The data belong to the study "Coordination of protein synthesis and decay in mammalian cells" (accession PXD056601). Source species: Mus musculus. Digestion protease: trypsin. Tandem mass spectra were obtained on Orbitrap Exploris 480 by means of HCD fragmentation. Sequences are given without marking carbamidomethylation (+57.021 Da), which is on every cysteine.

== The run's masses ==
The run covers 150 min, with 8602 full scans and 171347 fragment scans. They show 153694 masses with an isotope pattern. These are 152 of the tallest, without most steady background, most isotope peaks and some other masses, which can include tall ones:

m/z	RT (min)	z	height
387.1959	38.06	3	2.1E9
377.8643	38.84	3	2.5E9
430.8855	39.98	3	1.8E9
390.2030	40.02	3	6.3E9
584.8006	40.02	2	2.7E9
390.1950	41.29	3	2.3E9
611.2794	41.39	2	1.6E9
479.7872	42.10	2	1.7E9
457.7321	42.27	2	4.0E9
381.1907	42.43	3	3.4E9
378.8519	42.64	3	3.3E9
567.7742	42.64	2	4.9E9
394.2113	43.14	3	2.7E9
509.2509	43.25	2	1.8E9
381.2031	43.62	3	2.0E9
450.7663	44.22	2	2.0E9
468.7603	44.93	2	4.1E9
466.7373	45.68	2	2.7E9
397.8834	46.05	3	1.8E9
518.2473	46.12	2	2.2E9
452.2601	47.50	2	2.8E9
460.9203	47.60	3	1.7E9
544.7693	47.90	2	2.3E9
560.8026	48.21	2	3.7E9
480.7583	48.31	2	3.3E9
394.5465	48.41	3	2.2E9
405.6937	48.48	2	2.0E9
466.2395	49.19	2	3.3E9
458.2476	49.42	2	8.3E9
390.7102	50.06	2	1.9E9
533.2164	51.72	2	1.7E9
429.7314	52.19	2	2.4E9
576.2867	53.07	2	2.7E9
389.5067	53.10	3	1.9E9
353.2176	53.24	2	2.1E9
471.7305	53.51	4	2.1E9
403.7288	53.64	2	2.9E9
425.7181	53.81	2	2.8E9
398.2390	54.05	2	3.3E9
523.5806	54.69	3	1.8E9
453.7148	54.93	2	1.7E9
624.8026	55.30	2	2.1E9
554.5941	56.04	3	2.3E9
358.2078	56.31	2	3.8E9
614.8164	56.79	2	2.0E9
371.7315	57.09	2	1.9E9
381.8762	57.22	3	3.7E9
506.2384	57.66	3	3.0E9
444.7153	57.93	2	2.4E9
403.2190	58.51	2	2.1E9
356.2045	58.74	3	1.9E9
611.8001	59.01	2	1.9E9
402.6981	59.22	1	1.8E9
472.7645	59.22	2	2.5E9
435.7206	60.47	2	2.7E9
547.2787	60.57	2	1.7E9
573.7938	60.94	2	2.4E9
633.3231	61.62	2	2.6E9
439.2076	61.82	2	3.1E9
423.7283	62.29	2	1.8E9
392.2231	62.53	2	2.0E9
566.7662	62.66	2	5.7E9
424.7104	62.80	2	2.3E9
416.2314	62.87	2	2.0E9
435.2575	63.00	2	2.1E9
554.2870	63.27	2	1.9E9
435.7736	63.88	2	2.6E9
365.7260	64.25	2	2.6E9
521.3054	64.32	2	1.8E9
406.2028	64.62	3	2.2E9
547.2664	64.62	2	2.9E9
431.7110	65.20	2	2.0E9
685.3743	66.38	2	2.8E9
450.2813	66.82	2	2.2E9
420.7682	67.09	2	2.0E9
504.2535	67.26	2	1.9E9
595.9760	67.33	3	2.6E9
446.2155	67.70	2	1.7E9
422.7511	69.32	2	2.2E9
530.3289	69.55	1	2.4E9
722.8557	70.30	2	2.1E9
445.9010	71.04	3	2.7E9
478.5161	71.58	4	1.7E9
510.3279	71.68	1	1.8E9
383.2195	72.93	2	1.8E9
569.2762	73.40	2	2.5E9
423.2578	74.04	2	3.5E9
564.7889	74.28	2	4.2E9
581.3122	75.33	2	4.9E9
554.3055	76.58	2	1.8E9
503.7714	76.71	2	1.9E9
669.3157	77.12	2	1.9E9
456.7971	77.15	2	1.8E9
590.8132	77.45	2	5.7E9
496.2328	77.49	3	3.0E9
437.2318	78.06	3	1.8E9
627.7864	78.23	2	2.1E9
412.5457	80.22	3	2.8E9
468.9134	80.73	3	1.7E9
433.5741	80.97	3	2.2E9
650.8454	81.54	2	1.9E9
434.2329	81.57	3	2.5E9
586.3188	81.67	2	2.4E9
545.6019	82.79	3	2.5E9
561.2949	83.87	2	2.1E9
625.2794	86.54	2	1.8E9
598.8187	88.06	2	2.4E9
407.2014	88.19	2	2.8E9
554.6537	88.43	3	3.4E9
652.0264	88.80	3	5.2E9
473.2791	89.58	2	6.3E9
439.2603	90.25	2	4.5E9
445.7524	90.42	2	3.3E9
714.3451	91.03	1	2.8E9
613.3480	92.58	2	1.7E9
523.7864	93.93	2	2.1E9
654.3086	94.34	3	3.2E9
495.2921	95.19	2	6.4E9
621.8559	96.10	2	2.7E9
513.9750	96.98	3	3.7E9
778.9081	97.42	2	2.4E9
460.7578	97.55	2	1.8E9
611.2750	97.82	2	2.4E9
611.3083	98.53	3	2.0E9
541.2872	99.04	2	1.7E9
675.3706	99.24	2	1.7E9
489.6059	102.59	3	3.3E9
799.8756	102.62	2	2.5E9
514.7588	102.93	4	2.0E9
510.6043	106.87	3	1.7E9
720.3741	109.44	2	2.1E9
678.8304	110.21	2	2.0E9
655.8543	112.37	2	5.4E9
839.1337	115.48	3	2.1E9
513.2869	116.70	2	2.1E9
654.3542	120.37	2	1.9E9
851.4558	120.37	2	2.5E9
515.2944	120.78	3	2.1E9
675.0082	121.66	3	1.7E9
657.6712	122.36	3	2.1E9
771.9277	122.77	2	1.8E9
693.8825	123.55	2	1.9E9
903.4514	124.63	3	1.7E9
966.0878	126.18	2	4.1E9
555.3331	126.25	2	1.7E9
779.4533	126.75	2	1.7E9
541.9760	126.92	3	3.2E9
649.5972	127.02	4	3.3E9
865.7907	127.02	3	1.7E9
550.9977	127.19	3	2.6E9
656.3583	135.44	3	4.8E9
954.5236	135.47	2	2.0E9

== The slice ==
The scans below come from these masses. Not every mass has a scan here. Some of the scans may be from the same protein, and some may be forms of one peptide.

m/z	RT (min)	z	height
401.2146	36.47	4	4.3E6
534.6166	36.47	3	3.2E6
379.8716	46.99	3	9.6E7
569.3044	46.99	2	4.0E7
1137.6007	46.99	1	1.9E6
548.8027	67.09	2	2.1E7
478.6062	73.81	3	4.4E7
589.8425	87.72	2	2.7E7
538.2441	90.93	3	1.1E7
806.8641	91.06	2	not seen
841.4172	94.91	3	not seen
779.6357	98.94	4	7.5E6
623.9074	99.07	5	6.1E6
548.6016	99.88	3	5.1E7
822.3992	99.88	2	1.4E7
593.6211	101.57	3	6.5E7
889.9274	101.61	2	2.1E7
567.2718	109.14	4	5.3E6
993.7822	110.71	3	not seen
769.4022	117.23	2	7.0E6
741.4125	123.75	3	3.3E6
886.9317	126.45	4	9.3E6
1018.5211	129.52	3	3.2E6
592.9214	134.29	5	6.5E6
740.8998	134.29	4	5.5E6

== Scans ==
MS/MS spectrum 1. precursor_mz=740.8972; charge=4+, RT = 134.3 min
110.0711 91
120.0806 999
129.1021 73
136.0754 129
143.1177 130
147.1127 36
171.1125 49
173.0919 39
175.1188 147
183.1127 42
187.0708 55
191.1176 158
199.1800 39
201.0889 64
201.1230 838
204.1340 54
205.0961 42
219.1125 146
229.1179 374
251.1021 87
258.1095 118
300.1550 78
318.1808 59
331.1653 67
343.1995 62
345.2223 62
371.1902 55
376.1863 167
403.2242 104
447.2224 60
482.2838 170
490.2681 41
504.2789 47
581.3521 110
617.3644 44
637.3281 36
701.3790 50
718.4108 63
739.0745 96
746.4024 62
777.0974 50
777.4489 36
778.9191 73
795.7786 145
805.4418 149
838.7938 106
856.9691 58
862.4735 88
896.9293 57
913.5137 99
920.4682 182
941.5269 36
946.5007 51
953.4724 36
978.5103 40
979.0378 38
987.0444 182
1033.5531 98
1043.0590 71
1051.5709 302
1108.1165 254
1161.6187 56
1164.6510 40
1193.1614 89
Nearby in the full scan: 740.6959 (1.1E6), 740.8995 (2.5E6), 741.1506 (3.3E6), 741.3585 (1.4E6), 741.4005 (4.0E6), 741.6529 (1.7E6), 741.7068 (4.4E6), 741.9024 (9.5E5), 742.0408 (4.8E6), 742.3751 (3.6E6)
Possible identities:
- DLFAEGLLEFLRPAVQQLDSHVHAVR, probability 0.99
Protein: SNARE-associated protein Snapin (Snapin, Q9Z266)
Ions assigned: [(175.12, "y(1)"), (345.22, "y(3)"), (482.28, "y(4)"), (581.35, "y(5)"), (718.41, "y(6)"), (805.44, "y(7)"), (403.22, "y(7)²⁺"), (920.47, "y(8)"), (1033.55, "y(9)"), (1161.62, "y(10)"), (778.92, "y(14)²⁺"), (856.97, "y(15)²⁺"), (913.51, "y(16)²⁺"), (987.04, "y(17)²⁺"), (1051.57, "y(18)²⁺"), (701.38, "y(18)³⁺"), (1108.12, "y(19)²⁺"), (739.07, "y(19)³⁺"), (1164.65, "y(20)²⁺"), (1193.16, "y(21)²⁺"), (795.78, "y(21)³⁺"), (838.79, "y(22)³⁺"), (862.47, "y(23)³⁺"), (229.12, "b(2)"), (376.19, "b(3)"), (447.22, "b(4)"), (1043.06, "y(18)-NH3²⁺"), (201.12, "a(2)"), (143.12, "GL-CO internal"), (171.11, "GL internal"), (173.09, "AE-CO internal"), (187.07, "EG internal"), (191.12, "FA-CO internal"), (201.09, "AE internal"), (219.11, "FA internal"), (258.11, "AEG internal"), (300.16, "EGL internal"), (371.19, "AEGL internal"), (110.07, "immonium H"), (120.08, "immonium F")]

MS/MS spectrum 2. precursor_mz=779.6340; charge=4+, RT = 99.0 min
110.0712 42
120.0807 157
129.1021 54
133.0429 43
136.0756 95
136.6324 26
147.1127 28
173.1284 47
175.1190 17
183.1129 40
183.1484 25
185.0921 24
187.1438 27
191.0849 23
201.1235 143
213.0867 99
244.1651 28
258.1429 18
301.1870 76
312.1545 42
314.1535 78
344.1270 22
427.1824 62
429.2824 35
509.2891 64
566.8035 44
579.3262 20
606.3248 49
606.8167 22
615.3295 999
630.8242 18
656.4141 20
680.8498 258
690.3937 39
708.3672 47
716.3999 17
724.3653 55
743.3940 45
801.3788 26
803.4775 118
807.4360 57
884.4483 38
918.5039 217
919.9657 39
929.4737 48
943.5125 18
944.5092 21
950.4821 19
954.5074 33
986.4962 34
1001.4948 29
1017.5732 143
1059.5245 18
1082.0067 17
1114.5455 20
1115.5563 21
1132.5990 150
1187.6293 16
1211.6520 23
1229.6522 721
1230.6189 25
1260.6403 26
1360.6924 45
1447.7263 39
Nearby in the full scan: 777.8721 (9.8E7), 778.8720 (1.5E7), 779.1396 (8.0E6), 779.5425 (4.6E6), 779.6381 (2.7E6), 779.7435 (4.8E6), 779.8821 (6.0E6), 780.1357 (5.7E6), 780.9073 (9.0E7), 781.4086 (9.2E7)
Possible identities:
- TIQHVEVFCYASQDLHKDVEEAGALQK, probability 0.90
Protein: Rab proteins geranylgeranyltransferase component A 1 (Chm, Q9QXG2)
Ions assigned: [(147.11, "y(1)"), (716.40, "y(7)"), (944.51, "y(9)"), (1059.52, "y(10)"), (1187.63, "y(11)"), (884.45, "y(16)²⁺"), (919.97, "y(17)²⁺"), (1001.49, "y(18)²⁺"), (579.33, "b(5)"), (708.37, "b(6)"), (807.44, "b(7)"), (954.51, "b(8)"), (1114.55, "b(9)"), (129.10, "y(1)-H2O"), (258.14, "y(2)-NH3"), (187.14, "a(2)"), (110.07, "immonium H"), (120.08, "immonium F"), (133.04, "immonium C(cam)"), (136.08, "immonium Y"), (1115.56, "b(9) 13C")]

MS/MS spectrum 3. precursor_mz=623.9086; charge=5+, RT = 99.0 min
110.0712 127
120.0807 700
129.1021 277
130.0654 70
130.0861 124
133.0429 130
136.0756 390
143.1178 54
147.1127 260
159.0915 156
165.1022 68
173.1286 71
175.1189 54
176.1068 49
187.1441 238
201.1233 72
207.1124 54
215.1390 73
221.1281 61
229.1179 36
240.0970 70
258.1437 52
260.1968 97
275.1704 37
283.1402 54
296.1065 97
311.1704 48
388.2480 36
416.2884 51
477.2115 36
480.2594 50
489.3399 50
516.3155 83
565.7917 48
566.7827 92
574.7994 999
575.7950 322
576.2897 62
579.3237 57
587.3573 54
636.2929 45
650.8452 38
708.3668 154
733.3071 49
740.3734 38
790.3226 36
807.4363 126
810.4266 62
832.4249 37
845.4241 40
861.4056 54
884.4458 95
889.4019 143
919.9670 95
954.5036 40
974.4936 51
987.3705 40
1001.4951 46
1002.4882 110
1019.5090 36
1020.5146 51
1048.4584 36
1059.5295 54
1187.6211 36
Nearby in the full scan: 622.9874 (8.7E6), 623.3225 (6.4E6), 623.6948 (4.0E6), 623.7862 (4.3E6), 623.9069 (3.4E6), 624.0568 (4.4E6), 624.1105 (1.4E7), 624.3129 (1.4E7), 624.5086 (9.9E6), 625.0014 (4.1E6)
The same neutral mass as scan 2, at another charge and at about the same time. Recurring here: scan 2's b(7), b(8), y(1), y(10), y(11), y(16)²⁺, y(17)²⁺ and y(18)²⁺.
Possible identities:
- TIQHVEVFCYASQDLHKDVEEAGALQK, probability 0.99
Protein: Rab proteins geranylgeranyltransferase component A 1 (Chm, Q9QXG2)
Ions assigned: [(147.11, "y(1)"), (275.17, "y(2)"), (516.32, "y(5)"), (1059.53, "y(10)"), (1187.62, "y(11)"), (884.45, "y(16)²⁺"), (919.97, "y(17)²⁺"), (1001.50, "y(18)²⁺"), (215.14, "b(2)"), (480.26, "b(4)"), (579.32, "b(5)"), (708.37, "b(6)"), (807.44, "b(7)"), (954.50, "b(8)"), (129.10, "y(1)-H2O"), (130.09, "y(1)-NH3"), (258.14, "y(2)-NH3"), (832.42, "y(15)-NH3²⁺"), (187.14, "a(2)"), (201.12, "VE-CO internal"), (229.12, "VE internal"), (110.07, "immonium H"), (120.08, "immonium F"), (133.04, "immonium C(cam)"), (136.08, "immonium Y")]

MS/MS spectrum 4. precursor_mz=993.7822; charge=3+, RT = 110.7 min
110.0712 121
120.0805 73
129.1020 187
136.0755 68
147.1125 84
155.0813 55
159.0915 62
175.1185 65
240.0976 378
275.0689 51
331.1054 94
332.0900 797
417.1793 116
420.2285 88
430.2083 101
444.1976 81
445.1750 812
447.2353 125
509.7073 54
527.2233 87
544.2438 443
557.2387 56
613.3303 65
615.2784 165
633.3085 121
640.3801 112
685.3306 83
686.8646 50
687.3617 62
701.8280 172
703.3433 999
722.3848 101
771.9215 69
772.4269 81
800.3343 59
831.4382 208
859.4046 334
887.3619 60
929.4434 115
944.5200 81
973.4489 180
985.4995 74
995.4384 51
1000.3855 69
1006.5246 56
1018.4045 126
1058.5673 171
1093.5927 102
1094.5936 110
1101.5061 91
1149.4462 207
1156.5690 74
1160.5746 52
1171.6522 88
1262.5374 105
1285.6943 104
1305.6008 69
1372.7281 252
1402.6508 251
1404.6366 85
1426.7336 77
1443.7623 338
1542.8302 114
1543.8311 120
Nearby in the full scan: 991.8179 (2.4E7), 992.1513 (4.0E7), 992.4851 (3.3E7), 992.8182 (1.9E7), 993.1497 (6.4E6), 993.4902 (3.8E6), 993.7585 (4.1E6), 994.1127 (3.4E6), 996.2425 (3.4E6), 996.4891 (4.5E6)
Possible identities:
- SSQHSLCSMMIVDTPGFQNPEWGGSAR, probability 0.90
Protein: Unconventional myosin-XVIIIa (Myo18a, Q9JMH9)
Ions assigned: [(175.12, "y(1)"), (447.24, "y(5)"), (633.31, "y(6)"), (859.40, "y(8)"), (430.21, "y(8)²⁺"), (973.45, "y(9)"), (1101.51, "y(10)"), (1305.60, "y(12)"), (1402.65, "y(13)"), (701.83, "y(13)²⁺"), (527.22, "b(5)"), (800.33, "b(7)"), (887.36, "b(8)"), (1018.40, "b(9)"), (509.71, "b(9)²⁺"), (1149.45, "b(10)"), (1262.54, "b(11)"), (995.44, "b(18)-NH3²⁺"), (110.07, "immonium H"), (120.08, "immonium F"), (159.09, "immonium W")]

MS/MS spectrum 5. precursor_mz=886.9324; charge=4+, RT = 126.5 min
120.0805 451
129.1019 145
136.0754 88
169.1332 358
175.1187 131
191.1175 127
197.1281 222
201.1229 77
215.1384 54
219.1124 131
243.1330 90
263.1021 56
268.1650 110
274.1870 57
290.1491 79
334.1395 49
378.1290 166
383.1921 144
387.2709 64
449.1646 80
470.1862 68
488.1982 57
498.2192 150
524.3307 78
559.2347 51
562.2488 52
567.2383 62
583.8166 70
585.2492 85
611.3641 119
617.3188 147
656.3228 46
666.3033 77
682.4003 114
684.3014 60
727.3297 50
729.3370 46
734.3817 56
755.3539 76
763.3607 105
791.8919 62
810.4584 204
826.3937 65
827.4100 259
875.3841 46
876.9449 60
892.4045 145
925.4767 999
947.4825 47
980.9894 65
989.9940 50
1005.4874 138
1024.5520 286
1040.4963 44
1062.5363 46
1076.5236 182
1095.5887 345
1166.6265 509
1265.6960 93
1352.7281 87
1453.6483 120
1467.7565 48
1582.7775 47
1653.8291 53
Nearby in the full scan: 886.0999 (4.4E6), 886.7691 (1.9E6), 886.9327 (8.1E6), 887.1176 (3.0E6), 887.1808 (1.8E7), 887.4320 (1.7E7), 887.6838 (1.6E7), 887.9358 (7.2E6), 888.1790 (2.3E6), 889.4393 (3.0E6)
Possible identities:
- YKEDNIELAFDDLEPVADDSVAAVDQASHLVR, probability 0.98
Protein: Unconventional myosin-XVIIIa (Myo18a, Q9JMH9)
Ions assigned: [(175.12, "y(1)"), (274.19, "y(2)"), (387.27, "y(3)"), (524.33, "y(4)"), (611.36, "y(5)"), (682.40, "y(6)"), (810.46, "y(7)"), (925.48, "y(8)"), (1024.55, "y(9)"), (1095.59, "y(10)"), (1166.63, "y(11)"), (583.82, "y(11)²⁺"), (1265.70, "y(12)"), (1352.73, "y(13)"), (1467.76, "y(14)"), (734.38, "y(14)²⁺"), (1582.78, "y(15)"), (791.89, "y(15)²⁺"), (1653.83, "y(16)"), (827.41, "y(16)²⁺"), (876.94, "y(17)²⁺"), (617.32, "y(18)³⁺"), (989.99, "y(19)²⁺"), (763.36, "b(6)"), (892.40, "b(7)"), (1005.49, "b(8)"), (1076.52, "b(9)"), (1453.65, "b(12)"), (727.33, "b(12)²⁺"), (980.99, "y(19)-H2O²⁺"), (875.38, "b(7)-NH3"), (169.13, "PV-CO internal"), (191.12, "AF-CO internal"), (197.13, "PV internal"), (215.14, "IE-CO internal"), (219.11, "AF internal"), (243.13, "IE internal"), (263.10, "FD internal"), (268.17, "PVA internal"), (334.14, "AFD internal"), (378.13, "FDD internal"), (383.19, "PVAD internal"), (449.16, "AFDD internal"), (498.22, "PVADD internal"), (585.25, "PVADDS internal"), (120.08, "immonium F"), (136.08, "immonium Y")]

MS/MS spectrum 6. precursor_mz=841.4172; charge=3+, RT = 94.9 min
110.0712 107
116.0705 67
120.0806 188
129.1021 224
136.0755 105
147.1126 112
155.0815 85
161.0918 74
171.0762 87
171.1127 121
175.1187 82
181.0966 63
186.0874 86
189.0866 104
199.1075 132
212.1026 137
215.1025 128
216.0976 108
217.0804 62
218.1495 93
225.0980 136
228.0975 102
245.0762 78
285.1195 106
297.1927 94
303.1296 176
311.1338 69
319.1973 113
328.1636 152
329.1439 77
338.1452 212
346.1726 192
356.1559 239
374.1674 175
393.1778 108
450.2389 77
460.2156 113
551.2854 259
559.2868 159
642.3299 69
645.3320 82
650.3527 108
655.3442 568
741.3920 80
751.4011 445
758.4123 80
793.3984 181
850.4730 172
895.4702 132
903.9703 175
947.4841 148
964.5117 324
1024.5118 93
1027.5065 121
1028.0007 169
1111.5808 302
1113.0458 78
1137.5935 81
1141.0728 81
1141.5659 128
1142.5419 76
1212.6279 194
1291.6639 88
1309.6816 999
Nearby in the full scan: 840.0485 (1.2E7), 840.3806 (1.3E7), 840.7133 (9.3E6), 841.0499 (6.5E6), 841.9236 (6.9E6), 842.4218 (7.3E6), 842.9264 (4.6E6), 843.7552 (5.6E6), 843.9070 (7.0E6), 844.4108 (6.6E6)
Possible identities:
- GSPGGLCSPSVEEKLEHLENQVR, probability 0.99
Protein: BRI3-binding protein (Bri3bp, Q8BXV2)
Ions assigned: [(175.12, "y(1)"), (645.33, "y(5)"), (758.41, "y(6)"), (895.47, "y(7)"), (1024.51, "y(8)"), (1137.59, "y(9)"), (903.97, "y(15)²⁺"), (947.48, "y(16)²⁺"), (1027.51, "y(17)²⁺"), (1141.07, "y(20)²⁺"), (793.40, "y(21)³⁺"), (356.16, "b(5)"), (741.39, "y(6)-NH3"), (338.15, "b(5)-H2O"), (328.16, "a(5)"), (110.07, "immonium H"), (1028.00, "y(17)²⁺ 13C"), (1141.57, "y(20)²⁺ 13C")]
Another precursor seems to contribute: STGGAPTFNVTVTMTAK [z=2] - y(1) 147.11, b(2) 189.09, y(2) 218.15, b(4) 303.13, y(3) 319.20, b(5) 374.17, y(4) 450.24, y(5) 551.29, y(6) 650.35, y(7) 751.40, y(8) 850.47, y(9) 964.51, y(10) 1111.58, y(11) 1212.63, y(12) 1309.68

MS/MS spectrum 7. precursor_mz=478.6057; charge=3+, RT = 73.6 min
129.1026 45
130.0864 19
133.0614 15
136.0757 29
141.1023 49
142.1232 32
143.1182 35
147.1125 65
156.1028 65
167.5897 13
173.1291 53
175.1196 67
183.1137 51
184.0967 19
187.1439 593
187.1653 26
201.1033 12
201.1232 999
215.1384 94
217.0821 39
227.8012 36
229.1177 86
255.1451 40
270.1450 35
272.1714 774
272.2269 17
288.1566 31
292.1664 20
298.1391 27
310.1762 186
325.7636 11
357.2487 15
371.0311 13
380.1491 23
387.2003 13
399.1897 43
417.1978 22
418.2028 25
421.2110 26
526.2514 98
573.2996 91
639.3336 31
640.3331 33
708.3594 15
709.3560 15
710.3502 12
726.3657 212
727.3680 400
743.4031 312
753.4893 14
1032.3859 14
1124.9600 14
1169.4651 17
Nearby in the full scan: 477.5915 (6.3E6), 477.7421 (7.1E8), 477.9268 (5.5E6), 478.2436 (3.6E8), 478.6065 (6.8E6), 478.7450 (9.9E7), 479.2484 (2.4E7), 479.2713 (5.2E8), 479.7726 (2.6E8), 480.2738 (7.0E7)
Possible identities: no confident match

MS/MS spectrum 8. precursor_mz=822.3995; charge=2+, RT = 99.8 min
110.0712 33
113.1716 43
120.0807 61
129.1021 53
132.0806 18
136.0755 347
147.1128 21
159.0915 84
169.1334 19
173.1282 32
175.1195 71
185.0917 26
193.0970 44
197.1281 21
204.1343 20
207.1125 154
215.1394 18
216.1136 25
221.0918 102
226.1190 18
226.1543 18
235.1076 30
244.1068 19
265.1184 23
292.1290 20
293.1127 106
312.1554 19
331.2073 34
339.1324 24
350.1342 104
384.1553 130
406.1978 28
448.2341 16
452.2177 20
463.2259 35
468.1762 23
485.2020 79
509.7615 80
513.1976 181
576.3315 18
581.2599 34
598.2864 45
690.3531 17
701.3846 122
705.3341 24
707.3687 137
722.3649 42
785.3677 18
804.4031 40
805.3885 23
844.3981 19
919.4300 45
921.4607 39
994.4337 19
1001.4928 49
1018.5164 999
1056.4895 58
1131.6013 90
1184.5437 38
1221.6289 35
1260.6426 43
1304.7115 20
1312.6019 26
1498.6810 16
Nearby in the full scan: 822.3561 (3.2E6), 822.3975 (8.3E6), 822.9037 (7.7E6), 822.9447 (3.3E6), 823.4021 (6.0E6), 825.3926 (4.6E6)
Possible identities:
- YGYEIPVDMLCKR, probability 0.99
Protein: Proteasome subunit alpha type-6 (Psma6, Q9QUM9)
Ions assigned: [(175.12, "y(1)"), (576.33, "y(4)"), (707.37, "y(5)"), (921.46, "y(7)"), (1018.52, "y(8)"), (509.76, "y(8)²⁺"), (1131.60, "y(9)"), (1260.64, "y(10)"), (221.09, "b(2)"), (384.16, "b(3)"), (513.20, "b(4)"), (1001.49, "y(8)-NH3"), (193.10, "a(2)"), (485.20, "a(4)"), (169.13, "PV-CO internal"), (197.13, "PV internal"), (265.12, "YE-CO internal"), (293.11, "YE internal"), (312.16, "PVD internal"), (350.13, "GYE internal"), (406.20, "YEI internal"), (136.08, "immonium Y")]
Another precursor seems to contribute: SFGWDSSEAWQQHDVQELCR [z=3] - b(2) 235.11, b(3) 292.13, y(3) 448.23, y(5) 705.33, y(6) 804.40, y(7) 919.43, y(8) 1056.49, y(9) 1184.54, y(10) 1312.60, y(11) 1498.68

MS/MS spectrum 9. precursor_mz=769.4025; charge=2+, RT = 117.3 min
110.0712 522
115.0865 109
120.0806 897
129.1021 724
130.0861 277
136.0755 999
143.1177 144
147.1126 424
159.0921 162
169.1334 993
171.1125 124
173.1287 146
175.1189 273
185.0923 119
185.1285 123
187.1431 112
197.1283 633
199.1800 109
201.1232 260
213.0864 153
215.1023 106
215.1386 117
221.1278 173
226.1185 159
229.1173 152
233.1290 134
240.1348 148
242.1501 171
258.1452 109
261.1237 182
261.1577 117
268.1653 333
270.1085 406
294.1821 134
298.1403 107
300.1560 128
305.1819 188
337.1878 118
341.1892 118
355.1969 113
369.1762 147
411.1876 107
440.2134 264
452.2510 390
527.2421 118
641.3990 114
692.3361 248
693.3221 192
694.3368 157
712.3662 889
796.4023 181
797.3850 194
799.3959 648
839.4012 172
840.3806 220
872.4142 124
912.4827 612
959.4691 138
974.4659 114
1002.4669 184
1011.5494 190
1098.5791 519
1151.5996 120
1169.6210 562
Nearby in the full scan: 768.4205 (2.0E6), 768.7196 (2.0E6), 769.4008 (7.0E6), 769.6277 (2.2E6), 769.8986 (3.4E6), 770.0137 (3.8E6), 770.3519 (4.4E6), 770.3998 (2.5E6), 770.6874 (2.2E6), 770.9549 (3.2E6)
Possible identities:
- GDPVASVLSPYFGTK, probability 0.90
Protein: Multiple inositol polyphosphate phosphatase 1 (Minpp1, Q9Z2L6)
Ions assigned: [(147.11, "y(1)"), (305.18, "y(3)"), (452.25, "y(4)"), (712.37, "y(6)"), (799.40, "y(7)"), (912.48, "y(8)"), (1011.55, "y(9)"), (1098.58, "y(10)"), (1169.62, "y(11)"), (270.11, "b(3)"), (369.18, "b(4)"), (440.21, "b(5)"), (527.24, "b(6)"), (129.10, "y(1)-H2O"), (130.09, "y(1)-NH3"), (1151.60, "y(11)-H2O"), (143.12, "VA-CO internal"), (169.13, "PV-CO internal"), (171.11, "VA internal"), (173.13, "LS-CO internal"), (185.09, "SP internal"), (197.13, "PV internal"), (201.12, "LS internal"), (213.09, "DP internal"), (233.13, "PY-CO internal"), (240.13, "VAS-H2O internal"), (258.15, "VAS internal"), (261.12, "PY internal"), (268.17, "PVA internal"), (355.20, "PVAS internal"), (120.08, "immonium F"), (136.08, "immonium Y")]
Another precursor seems to contribute: SGYRIDFYFDENPYFENK [z=3] - y(2) 261.16, b(6) 692.34, y(6) 797.39, b(7) 839.40, b(8) 1002.47

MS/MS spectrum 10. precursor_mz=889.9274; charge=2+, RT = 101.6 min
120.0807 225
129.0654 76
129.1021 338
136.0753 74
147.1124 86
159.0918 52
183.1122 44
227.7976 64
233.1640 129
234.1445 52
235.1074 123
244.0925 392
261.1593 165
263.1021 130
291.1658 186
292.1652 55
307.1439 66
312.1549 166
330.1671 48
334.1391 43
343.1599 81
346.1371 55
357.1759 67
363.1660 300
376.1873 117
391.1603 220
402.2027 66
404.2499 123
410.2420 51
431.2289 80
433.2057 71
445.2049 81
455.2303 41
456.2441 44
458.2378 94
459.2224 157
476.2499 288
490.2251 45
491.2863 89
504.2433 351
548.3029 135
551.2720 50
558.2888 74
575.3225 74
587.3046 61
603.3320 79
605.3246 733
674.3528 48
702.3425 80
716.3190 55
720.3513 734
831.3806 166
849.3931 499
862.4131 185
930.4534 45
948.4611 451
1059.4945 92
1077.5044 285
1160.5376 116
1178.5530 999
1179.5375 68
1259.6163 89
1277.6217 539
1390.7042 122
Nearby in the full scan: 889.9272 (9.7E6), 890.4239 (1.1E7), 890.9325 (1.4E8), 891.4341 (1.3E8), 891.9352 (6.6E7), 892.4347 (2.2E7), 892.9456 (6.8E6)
Possible identities:
- YKYGYEIPVDMLCK, probability 0.90
Protein: Proteasome subunit alpha type-6 (Psma6, Q9QUM9)
Ions assigned: [(147.11, "y(1)"), (307.14, "y(2)"), (551.27, "y(4)"), (862.41, "y(7)"), (292.17, "b(2)"), (455.23, "b(3)"), (459.22, "b(7)²⁺"), (129.10, "y(1)-H2O"), (136.08, "immonium Y")]

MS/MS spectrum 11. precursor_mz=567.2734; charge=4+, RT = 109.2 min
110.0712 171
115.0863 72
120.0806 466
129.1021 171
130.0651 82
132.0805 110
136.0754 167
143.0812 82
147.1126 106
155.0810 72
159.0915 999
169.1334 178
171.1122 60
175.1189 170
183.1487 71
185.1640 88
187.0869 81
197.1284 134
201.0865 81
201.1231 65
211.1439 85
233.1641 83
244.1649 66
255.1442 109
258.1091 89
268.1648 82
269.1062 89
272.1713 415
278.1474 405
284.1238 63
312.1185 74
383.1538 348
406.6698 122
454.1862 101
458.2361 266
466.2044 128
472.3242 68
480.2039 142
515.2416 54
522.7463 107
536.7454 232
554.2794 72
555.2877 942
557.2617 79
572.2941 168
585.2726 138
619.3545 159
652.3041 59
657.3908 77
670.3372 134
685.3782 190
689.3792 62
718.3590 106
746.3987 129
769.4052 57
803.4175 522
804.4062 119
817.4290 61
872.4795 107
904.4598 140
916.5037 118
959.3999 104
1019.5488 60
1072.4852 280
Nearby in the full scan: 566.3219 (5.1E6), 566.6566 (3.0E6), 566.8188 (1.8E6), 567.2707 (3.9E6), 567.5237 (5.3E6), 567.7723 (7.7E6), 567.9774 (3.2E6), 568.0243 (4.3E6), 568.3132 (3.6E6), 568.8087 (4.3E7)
Possible identities:
- MHFVHCFLPVAEGWPGEPR, probability 0.99
Protein: Unconventional myosin-XVIIIa (Myo18a, Q9JMH9)
Ions assigned: [(175.12, "y(1)"), (272.17, "y(2)"), (458.24, "y(4)"), (555.29, "y(5)"), (278.15, "y(5)²⁺"), (269.11, "b(2)"), (515.24, "b(4)"), (652.30, "b(5)"), (406.67, "b(6)²⁺"), (959.40, "b(7)"), (480.20, "b(7)²⁺"), (1072.49, "b(8)"), (536.75, "b(8)²⁺"), (585.27, "b(9)²⁺"), (255.14, "y(2)-NH3"), (155.08, "PG internal"), (169.13, "PV-CO internal"), (171.11, "VA internal"), (183.15, "LP-CO internal"), (197.13, "PV internal"), (201.09, "AE internal"), (211.14, "LP internal"), (258.11, "AEG internal"), (268.16, "PVA internal"), (284.12, "PGE internal"), (110.07, "immonium H"), (120.08, "immonium F"), (159.09, "immonium W")]
Another precursor seems to contribute: RWQTLLSVDDLVEK [z=3] - y(1) 147.11, b(4) 572.29, b(5) 685.38, y(6) 718.36, y(7) 817.43, y(8) 904.46

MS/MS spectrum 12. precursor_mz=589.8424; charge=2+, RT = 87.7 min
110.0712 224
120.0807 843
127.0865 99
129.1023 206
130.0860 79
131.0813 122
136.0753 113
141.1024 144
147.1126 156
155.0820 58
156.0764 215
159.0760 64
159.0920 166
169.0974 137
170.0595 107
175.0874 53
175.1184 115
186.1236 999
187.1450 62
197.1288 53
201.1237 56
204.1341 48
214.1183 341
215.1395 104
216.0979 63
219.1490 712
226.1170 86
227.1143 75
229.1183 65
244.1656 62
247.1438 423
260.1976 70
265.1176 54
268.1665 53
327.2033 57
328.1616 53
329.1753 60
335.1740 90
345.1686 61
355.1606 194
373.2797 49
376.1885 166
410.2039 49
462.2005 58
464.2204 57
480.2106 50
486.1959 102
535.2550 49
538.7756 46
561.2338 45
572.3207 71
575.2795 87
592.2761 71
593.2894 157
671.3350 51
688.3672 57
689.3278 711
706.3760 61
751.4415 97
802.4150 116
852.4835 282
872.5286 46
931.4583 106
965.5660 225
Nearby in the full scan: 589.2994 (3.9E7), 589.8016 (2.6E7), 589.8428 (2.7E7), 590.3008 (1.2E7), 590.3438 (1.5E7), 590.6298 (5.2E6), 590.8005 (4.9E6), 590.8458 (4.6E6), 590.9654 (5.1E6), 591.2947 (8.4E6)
Possible identities:
- NVITYSQIIK, probability 0.99
Protein: Rab proteins geranylgeranyltransferase component A 1 (Chm, Q9QXG2)
Ions assigned: [(147.11, "y(1)"), (260.20, "y(2)"), (373.28, "y(3)"), (751.44, "y(6)"), (852.48, "y(7)"), (965.57, "y(8)"), (214.12, "b(2)"), (327.20, "b(3)"), (129.10, "y(1)-H2O"), (130.09, "y(1)-NH3"), (186.12, "a(2)"), (480.21, "TYSQ internal"), (136.08, "immonium Y")]

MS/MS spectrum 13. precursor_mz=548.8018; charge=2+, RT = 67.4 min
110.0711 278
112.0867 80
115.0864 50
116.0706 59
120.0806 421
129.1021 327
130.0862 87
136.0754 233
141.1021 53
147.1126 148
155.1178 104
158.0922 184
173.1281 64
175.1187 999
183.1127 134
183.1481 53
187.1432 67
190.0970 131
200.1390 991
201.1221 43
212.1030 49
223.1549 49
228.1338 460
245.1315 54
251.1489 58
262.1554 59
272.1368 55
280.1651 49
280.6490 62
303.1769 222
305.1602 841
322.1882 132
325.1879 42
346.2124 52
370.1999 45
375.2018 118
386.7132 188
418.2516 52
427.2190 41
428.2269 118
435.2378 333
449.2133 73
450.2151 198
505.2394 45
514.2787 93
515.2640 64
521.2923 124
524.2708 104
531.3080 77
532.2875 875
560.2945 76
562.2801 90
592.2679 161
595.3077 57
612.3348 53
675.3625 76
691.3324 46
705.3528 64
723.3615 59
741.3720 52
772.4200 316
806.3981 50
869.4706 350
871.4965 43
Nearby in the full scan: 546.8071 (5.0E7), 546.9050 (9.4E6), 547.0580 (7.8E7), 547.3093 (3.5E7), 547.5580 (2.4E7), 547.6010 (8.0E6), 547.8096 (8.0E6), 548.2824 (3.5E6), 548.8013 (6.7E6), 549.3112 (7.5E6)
Possible identities:
- NLPPLTDAQK, probability 0.99
Protein: COP9 signalosome complex subunit 7a (Cops7a, Q9CZ04)
Ions assigned: [(147.11, "y(1)"), (346.21, "y(3)"), (562.28, "y(5)"), (675.36, "y(6)"), (772.42, "y(7)"), (386.71, "y(7)²⁺"), (869.47, "y(8)"), (435.24, "y(8)²⁺"), (228.13, "b(2)"), (325.19, "b(3)"), (129.10, "y(1)-H2O"), (130.09, "y(1)-NH3"), (200.14, "a(2)"), (427.22, "PLTD internal"), (524.27, "PPLTD internal"), (595.31, "PPLTDA internal")]

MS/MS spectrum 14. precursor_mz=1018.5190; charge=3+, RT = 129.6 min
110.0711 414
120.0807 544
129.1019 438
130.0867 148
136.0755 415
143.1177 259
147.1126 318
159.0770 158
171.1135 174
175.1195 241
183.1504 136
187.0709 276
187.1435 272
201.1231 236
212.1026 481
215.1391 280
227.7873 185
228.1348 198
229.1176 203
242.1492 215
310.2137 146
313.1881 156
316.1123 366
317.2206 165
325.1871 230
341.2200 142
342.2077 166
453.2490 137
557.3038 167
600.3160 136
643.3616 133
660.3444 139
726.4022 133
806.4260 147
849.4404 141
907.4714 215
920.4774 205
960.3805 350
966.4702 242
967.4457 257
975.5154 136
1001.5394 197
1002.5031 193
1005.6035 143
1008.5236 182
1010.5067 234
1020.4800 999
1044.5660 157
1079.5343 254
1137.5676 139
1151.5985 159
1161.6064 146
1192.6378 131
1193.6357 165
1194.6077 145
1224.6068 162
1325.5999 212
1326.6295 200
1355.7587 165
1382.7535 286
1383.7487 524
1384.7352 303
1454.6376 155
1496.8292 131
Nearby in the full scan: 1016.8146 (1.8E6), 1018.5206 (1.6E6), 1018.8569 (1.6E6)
Possible identities:
- LTPNLQYFVLHSIAMTSETTSSTVDGLK, probability 0.90
Protein: Rab proteins geranylgeranyltransferase component A 1 (Chm, Q9QXG2)
Ions assigned: [(147.11, "y(1)"), (317.22, "y(3)"), (806.43, "y(8)"), (907.47, "y(9)"), (1008.52, "y(10)"), (1137.57, "y(11)"), (1224.61, "y(12)"), (215.14, "b(2)"), (129.10, "y(1)-H2O"), (130.09, "y(1)-NH3"), (187.14, "a(2)"), (325.19, "PNL internal"), (453.25, "PNLQ internal"), (110.07, "immonium H"), (120.08, "immonium F"), (136.08, "immonium Y")]

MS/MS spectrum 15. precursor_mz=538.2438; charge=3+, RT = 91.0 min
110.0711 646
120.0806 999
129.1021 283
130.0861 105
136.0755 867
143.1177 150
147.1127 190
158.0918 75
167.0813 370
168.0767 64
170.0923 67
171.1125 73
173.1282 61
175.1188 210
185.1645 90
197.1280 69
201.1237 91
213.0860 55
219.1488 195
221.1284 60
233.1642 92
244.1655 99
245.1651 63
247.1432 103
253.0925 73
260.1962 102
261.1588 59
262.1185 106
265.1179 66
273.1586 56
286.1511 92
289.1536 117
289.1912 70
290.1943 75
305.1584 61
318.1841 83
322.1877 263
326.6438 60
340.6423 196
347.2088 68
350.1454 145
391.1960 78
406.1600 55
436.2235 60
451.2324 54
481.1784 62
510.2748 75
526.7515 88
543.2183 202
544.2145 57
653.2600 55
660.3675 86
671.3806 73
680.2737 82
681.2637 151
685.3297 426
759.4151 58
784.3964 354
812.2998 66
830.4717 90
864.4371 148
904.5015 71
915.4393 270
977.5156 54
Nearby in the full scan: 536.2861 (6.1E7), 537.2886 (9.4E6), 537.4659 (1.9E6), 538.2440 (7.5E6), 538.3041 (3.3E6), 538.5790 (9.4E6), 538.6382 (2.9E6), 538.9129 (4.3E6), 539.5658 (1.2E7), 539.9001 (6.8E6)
Possible identities:
- QGYPDHMVFSEFR, probability 0.99
Protein: Unconventional myosin-XVIIIa (Myo18a, Q9JMH9)
Ions assigned: [(175.12, "y(1)"), (322.19, "y(2)"), (451.23, "y(3)"), (685.33, "y(5)"), (784.40, "y(6)"), (915.44, "y(7)"), (526.75, "y(8)²⁺"), (305.16, "y(2)-NH3"), (168.08, "b(2)-H2O"), (543.22, "b(5)-H2O"), (680.27, "b(6)-H2O"), (681.26, "b(6)-NH3"), (340.64, "b(6)-H2O²⁺"), (812.30, "b(7)-NH3"), (406.16, "b(7)-H2O²⁺"), (158.09, "a(2)"), (213.09, "PD internal"), (219.15, "VF-CO internal"), (247.14, "VF internal"), (253.09, "DH internal"), (350.15, "PDH internal"), (110.07, "immonium H"), (120.08, "immonium F"), (136.08, "immonium Y")]

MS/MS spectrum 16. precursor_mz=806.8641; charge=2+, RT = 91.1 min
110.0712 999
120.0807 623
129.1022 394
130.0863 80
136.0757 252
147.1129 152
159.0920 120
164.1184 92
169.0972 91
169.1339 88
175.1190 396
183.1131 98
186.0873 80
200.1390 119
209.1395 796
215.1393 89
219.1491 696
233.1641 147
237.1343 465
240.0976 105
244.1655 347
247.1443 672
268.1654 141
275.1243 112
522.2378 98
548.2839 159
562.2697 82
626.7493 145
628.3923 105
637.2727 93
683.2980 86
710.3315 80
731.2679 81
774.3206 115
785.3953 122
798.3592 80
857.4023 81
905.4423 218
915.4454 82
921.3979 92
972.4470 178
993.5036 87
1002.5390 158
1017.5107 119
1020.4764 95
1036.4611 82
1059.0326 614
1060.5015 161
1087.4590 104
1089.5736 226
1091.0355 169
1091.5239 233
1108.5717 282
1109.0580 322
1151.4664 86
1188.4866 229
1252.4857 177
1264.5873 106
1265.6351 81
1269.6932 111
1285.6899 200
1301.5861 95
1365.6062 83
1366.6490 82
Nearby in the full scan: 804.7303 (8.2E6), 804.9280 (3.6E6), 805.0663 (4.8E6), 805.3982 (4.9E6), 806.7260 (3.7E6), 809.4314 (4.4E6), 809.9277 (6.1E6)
Possible identities:
- VFITDDFHDM(+15.99)MPK isolated at M+1, probability 0.90
Protein: Endoplasmin (Hsp90b1, P08113)
Ions assigned: [(147.11, "y(1)"), (244.17, "y(2)"), (522.24, "y(4)"), (637.27, "y(5)"), (774.32, "y(6)"), (921.40, "y(7)"), (1151.47, "y(9)"), (1252.49, "y(10)"), (626.75, "y(10)²⁺"), (1365.61, "y(11)"), (683.30, "y(11)²⁺"), (247.14, "b(2)"), (129.10, "y(1)-H2O"), (130.09, "y(1)-NH3"), (710.33, "y(6)-CH4SO"), (857.40, "y(7)-CH4SO"), (1087.46, "y(9)-CH4SO"), (1301.59, "y(11)-CH4SO"), (219.15, "a(2)"), (110.07, "immonium H"), (120.08, "immonium F")]

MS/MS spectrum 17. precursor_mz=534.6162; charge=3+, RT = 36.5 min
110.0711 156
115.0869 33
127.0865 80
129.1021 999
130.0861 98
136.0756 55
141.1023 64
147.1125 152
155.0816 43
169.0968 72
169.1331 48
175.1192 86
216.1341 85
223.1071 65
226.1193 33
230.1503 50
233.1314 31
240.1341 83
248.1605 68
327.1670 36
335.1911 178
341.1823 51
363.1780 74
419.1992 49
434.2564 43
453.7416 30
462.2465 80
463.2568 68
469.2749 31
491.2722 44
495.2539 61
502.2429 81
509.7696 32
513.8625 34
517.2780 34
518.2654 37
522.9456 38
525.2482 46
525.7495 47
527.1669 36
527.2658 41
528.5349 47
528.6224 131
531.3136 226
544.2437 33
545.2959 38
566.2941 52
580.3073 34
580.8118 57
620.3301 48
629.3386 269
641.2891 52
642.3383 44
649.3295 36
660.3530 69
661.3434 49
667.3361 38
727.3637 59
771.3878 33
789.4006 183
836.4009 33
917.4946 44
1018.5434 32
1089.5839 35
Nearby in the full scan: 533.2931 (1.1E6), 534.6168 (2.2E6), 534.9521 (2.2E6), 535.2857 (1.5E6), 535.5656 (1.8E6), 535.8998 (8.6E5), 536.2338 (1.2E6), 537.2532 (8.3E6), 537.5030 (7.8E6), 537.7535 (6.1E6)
Possible identities:
- ESKPAATKEEPVSTK, probability 0.99
Protein: Cyclin-dependent kinase 13 (Cdk13, Q69ZA1)
Ions assigned: [(147.11, "y(1)"), (248.16, "y(2)"), (335.19, "y(3)"), (434.26, "y(4)"), (531.31, "y(5)"), (660.35, "y(6)"), (789.40, "y(7)"), (917.49, "y(8)"), (1018.54, "y(9)"), (509.77, "y(9)²⁺"), (1089.58, "y(10)"), (545.30, "y(10)²⁺"), (580.81, "y(11)²⁺"), (629.34, "y(12)²⁺"), (129.10, "y(1)-H2O"), (130.09, "y(1)-NH3"), (230.15, "y(2)-H2O"), (642.34, "y(6)-H2O"), (771.39, "y(7)-H2O"), (620.33, "y(12)-H2O²⁺"), (327.17, "b(3)-H2O"), (495.25, "b(5)-H2O"), (566.29, "b(6)-H2O"), (667.34, "b(7)-H2O"), (527.27, "b(10)-H2O²⁺"), (141.10, "PA-CO internal"), (169.10, "PA internal"), (216.13, "SK internal"), (240.13, "PAA internal"), (341.18, "PAAT internal"), (469.27, "PAATK internal")]

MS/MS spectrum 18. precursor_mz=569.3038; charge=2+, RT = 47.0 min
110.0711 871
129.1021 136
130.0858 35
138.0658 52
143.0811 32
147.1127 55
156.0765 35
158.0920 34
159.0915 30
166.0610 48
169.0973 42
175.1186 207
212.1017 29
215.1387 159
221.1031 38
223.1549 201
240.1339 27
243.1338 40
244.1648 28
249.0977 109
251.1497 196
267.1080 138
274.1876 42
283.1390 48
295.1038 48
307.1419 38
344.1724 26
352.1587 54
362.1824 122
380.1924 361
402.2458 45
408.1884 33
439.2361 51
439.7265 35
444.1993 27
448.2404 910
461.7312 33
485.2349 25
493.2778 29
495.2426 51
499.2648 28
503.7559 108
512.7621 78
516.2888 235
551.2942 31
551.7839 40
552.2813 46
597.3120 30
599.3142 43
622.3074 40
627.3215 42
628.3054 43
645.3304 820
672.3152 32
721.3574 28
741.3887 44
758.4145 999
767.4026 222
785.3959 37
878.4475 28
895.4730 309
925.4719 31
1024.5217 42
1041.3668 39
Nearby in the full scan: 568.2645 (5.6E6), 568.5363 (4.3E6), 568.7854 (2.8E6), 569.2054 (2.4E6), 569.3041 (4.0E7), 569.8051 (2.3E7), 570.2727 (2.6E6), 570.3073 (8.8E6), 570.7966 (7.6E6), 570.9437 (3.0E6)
Against scan 6, this peptide measures about 1384.64 Da lighter. Shared peaks include that scan's y(1), y(5), y(6), y(7) and y(8).
Possible identities:
- LEHLENQVR, probability 0.99
Protein: BRI3-binding protein (Bri3bp, Q8BXV2)
Ions assigned: [(175.12, "y(1)"), (274.19, "y(2)"), (402.25, "y(3)"), (516.29, "y(4)"), (645.33, "y(5)"), (758.41, "y(6)"), (895.47, "y(7)"), (448.24, "y(7)²⁺"), (1024.52, "y(8)"), (512.76, "y(8)²⁺"), (243.13, "b(2)"), (380.19, "b(3)"), (493.28, "b(4)"), (158.09, "y(1)-NH3"), (499.26, "y(4)-NH3"), (627.32, "y(5)-H2O"), (628.31, "y(5)-NH3"), (741.39, "y(6)-NH3"), (878.45, "y(7)-NH3"), (439.24, "y(7)-H2O²⁺"), (439.73, "y(7)-NH3²⁺"), (503.76, "y(8)-H2O²⁺"), (362.18, "b(3)-H2O"), (215.14, "a(2)"), (223.15, "HL-CO internal"), (249.10, "EH-H2O internal"), (251.15, "HL internal"), (267.11, "EH internal"), (485.23, "LENQ internal"), (110.07, "immonium H")]
Another precursor seems to contribute: DVHLIDHCK [z=2] - y(1) 147.11, y(2) 307.14, b(3) 352.16, y(3) 444.20, y(5) 672.32, y(6) 785.40

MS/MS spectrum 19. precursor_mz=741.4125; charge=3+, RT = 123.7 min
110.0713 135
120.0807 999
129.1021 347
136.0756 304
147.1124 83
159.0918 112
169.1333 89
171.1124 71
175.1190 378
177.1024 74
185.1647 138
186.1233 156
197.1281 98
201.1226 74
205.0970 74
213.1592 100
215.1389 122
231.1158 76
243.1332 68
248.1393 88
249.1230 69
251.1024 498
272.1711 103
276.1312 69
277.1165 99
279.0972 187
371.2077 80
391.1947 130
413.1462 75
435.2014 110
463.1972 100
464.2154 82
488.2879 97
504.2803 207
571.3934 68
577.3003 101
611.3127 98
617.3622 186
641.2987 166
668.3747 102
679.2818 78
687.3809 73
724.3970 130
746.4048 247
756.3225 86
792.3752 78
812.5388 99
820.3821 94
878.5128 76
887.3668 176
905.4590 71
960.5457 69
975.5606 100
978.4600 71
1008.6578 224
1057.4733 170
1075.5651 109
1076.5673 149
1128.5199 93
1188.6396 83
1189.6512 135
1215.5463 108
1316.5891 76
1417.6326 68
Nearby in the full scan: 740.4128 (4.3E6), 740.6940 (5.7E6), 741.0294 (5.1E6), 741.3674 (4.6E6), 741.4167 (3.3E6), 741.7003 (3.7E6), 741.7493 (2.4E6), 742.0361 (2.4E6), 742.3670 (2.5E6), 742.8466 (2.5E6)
Possible identities:
- RDPELLAGTCTPVQLVALIR, probability 0.90
Protein: Multiple inositol polyphosphate phosphatase 1 (Minpp1, Q9Z2L6)
Ions assigned: [(175.12, "y(1)"), (571.39, "y(5)"), (812.54, "y(7)"), (1008.66, "y(9)"), (611.31, "b(5)"), (724.40, "b(6)")]
Another precursor seems to contribute: QFGFIVLTTSAGIMDHEEAR [z=3] - y(5) 641.30, y(6) 756.32, y(7) 887.37, y(9) 1057.47, y(11) 1215.55, y(12) 1316.59, y(13) 1417.63

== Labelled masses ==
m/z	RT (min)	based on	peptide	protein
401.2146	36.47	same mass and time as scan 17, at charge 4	ESKPAATKEEPVSTK	Cdk13
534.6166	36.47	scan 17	ESKPAATKEEPVSTK	Cdk13
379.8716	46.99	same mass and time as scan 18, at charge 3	LEHLENQVR	Bri3bp
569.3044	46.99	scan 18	LEHLENQVR	Bri3bp
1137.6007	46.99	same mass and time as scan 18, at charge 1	LEHLENQVR	Bri3bp
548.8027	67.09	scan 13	NLPPLTDAQK	Cops7a
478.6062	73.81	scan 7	unknown	-
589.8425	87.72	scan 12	NVITYSQIIK	Chm
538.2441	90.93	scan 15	QGYPDHMVFSEFR	Myo18a
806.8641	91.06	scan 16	VFITDDFHDM(+15.99)MPK isolated at M+1	Hsp90b1
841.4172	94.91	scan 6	GSPGGLCSPSVEEKLEHLENQVR	Bri3bp
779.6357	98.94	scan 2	TIQHVEVFCYASQDLHKDVEEAGALQK	Chm
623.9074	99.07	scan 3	TIQHVEVFCYASQDLHKDVEEAGALQK	Chm
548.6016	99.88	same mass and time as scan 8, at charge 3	YGYEIPVDMLCKR	Psma6
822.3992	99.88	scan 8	YGYEIPVDMLCKR	Psma6
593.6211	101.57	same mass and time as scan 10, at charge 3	YKYGYEIPVDMLCK	Psma6
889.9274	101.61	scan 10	YKYGYEIPVDMLCK	Psma6
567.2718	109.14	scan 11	MHFVHCFLPVAEGWPGEPR	Myo18a
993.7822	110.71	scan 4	SSQHSLCSMMIVDTPGFQNPEWGGSAR	Myo18a
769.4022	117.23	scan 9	GDPVASVLSPYFGTK	Minpp1
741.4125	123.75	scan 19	RDPELLAGTCTPVQLVALIR	Minpp1
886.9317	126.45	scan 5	YKEDNIELAFDDLEPVADDSVAAVDQASHLVR	Myo18a
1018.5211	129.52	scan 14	LTPNLQYFVLHSIAMTSETTSSTVDGLK	Chm
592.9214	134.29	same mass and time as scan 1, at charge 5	DLFAEGLLEFLRPAVQQLDSHVHAVR	Snapin
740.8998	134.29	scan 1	DLFAEGLLEFLRPAVQQLDSHVHAVR	Snapin

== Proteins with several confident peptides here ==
- Scans 2, 3, 12 and 14: 3 peptides of Rab proteins geranylgeranyltransferase component A 1 (Chm, Q9QXG2). These scans cover residues 94-120, 225-234 and 341-368 of its 665 residues.
- Scans 4, 5, 11 and 15: 4 peptides of Unconventional myosin-XVIIIa (Myo18a, Q9JMH9). These scans cover residues 775-801, 833-864, 1037-1055 and 1106-1118 of its 2050 residues.
- Scans 6 and 18: 2 peptides of BRI3-binding protein (Bri3bp, Q8BXV2). These scans cover residues 212-234 of its 253 residues.
- Scans 8 and 10: 2 peptides of Proteasome subunit alpha type-6 (Psma6, Q9QUM9). These scans cover residues 103-117 of its 246 residues.
- Scans 9 and 19: 2 peptides of Multiple inositol polyphosphate phosphatase 1 (Minpp1, Q9Z2L6). These scans cover residues 36-50 and 69-88 of its 481 residues.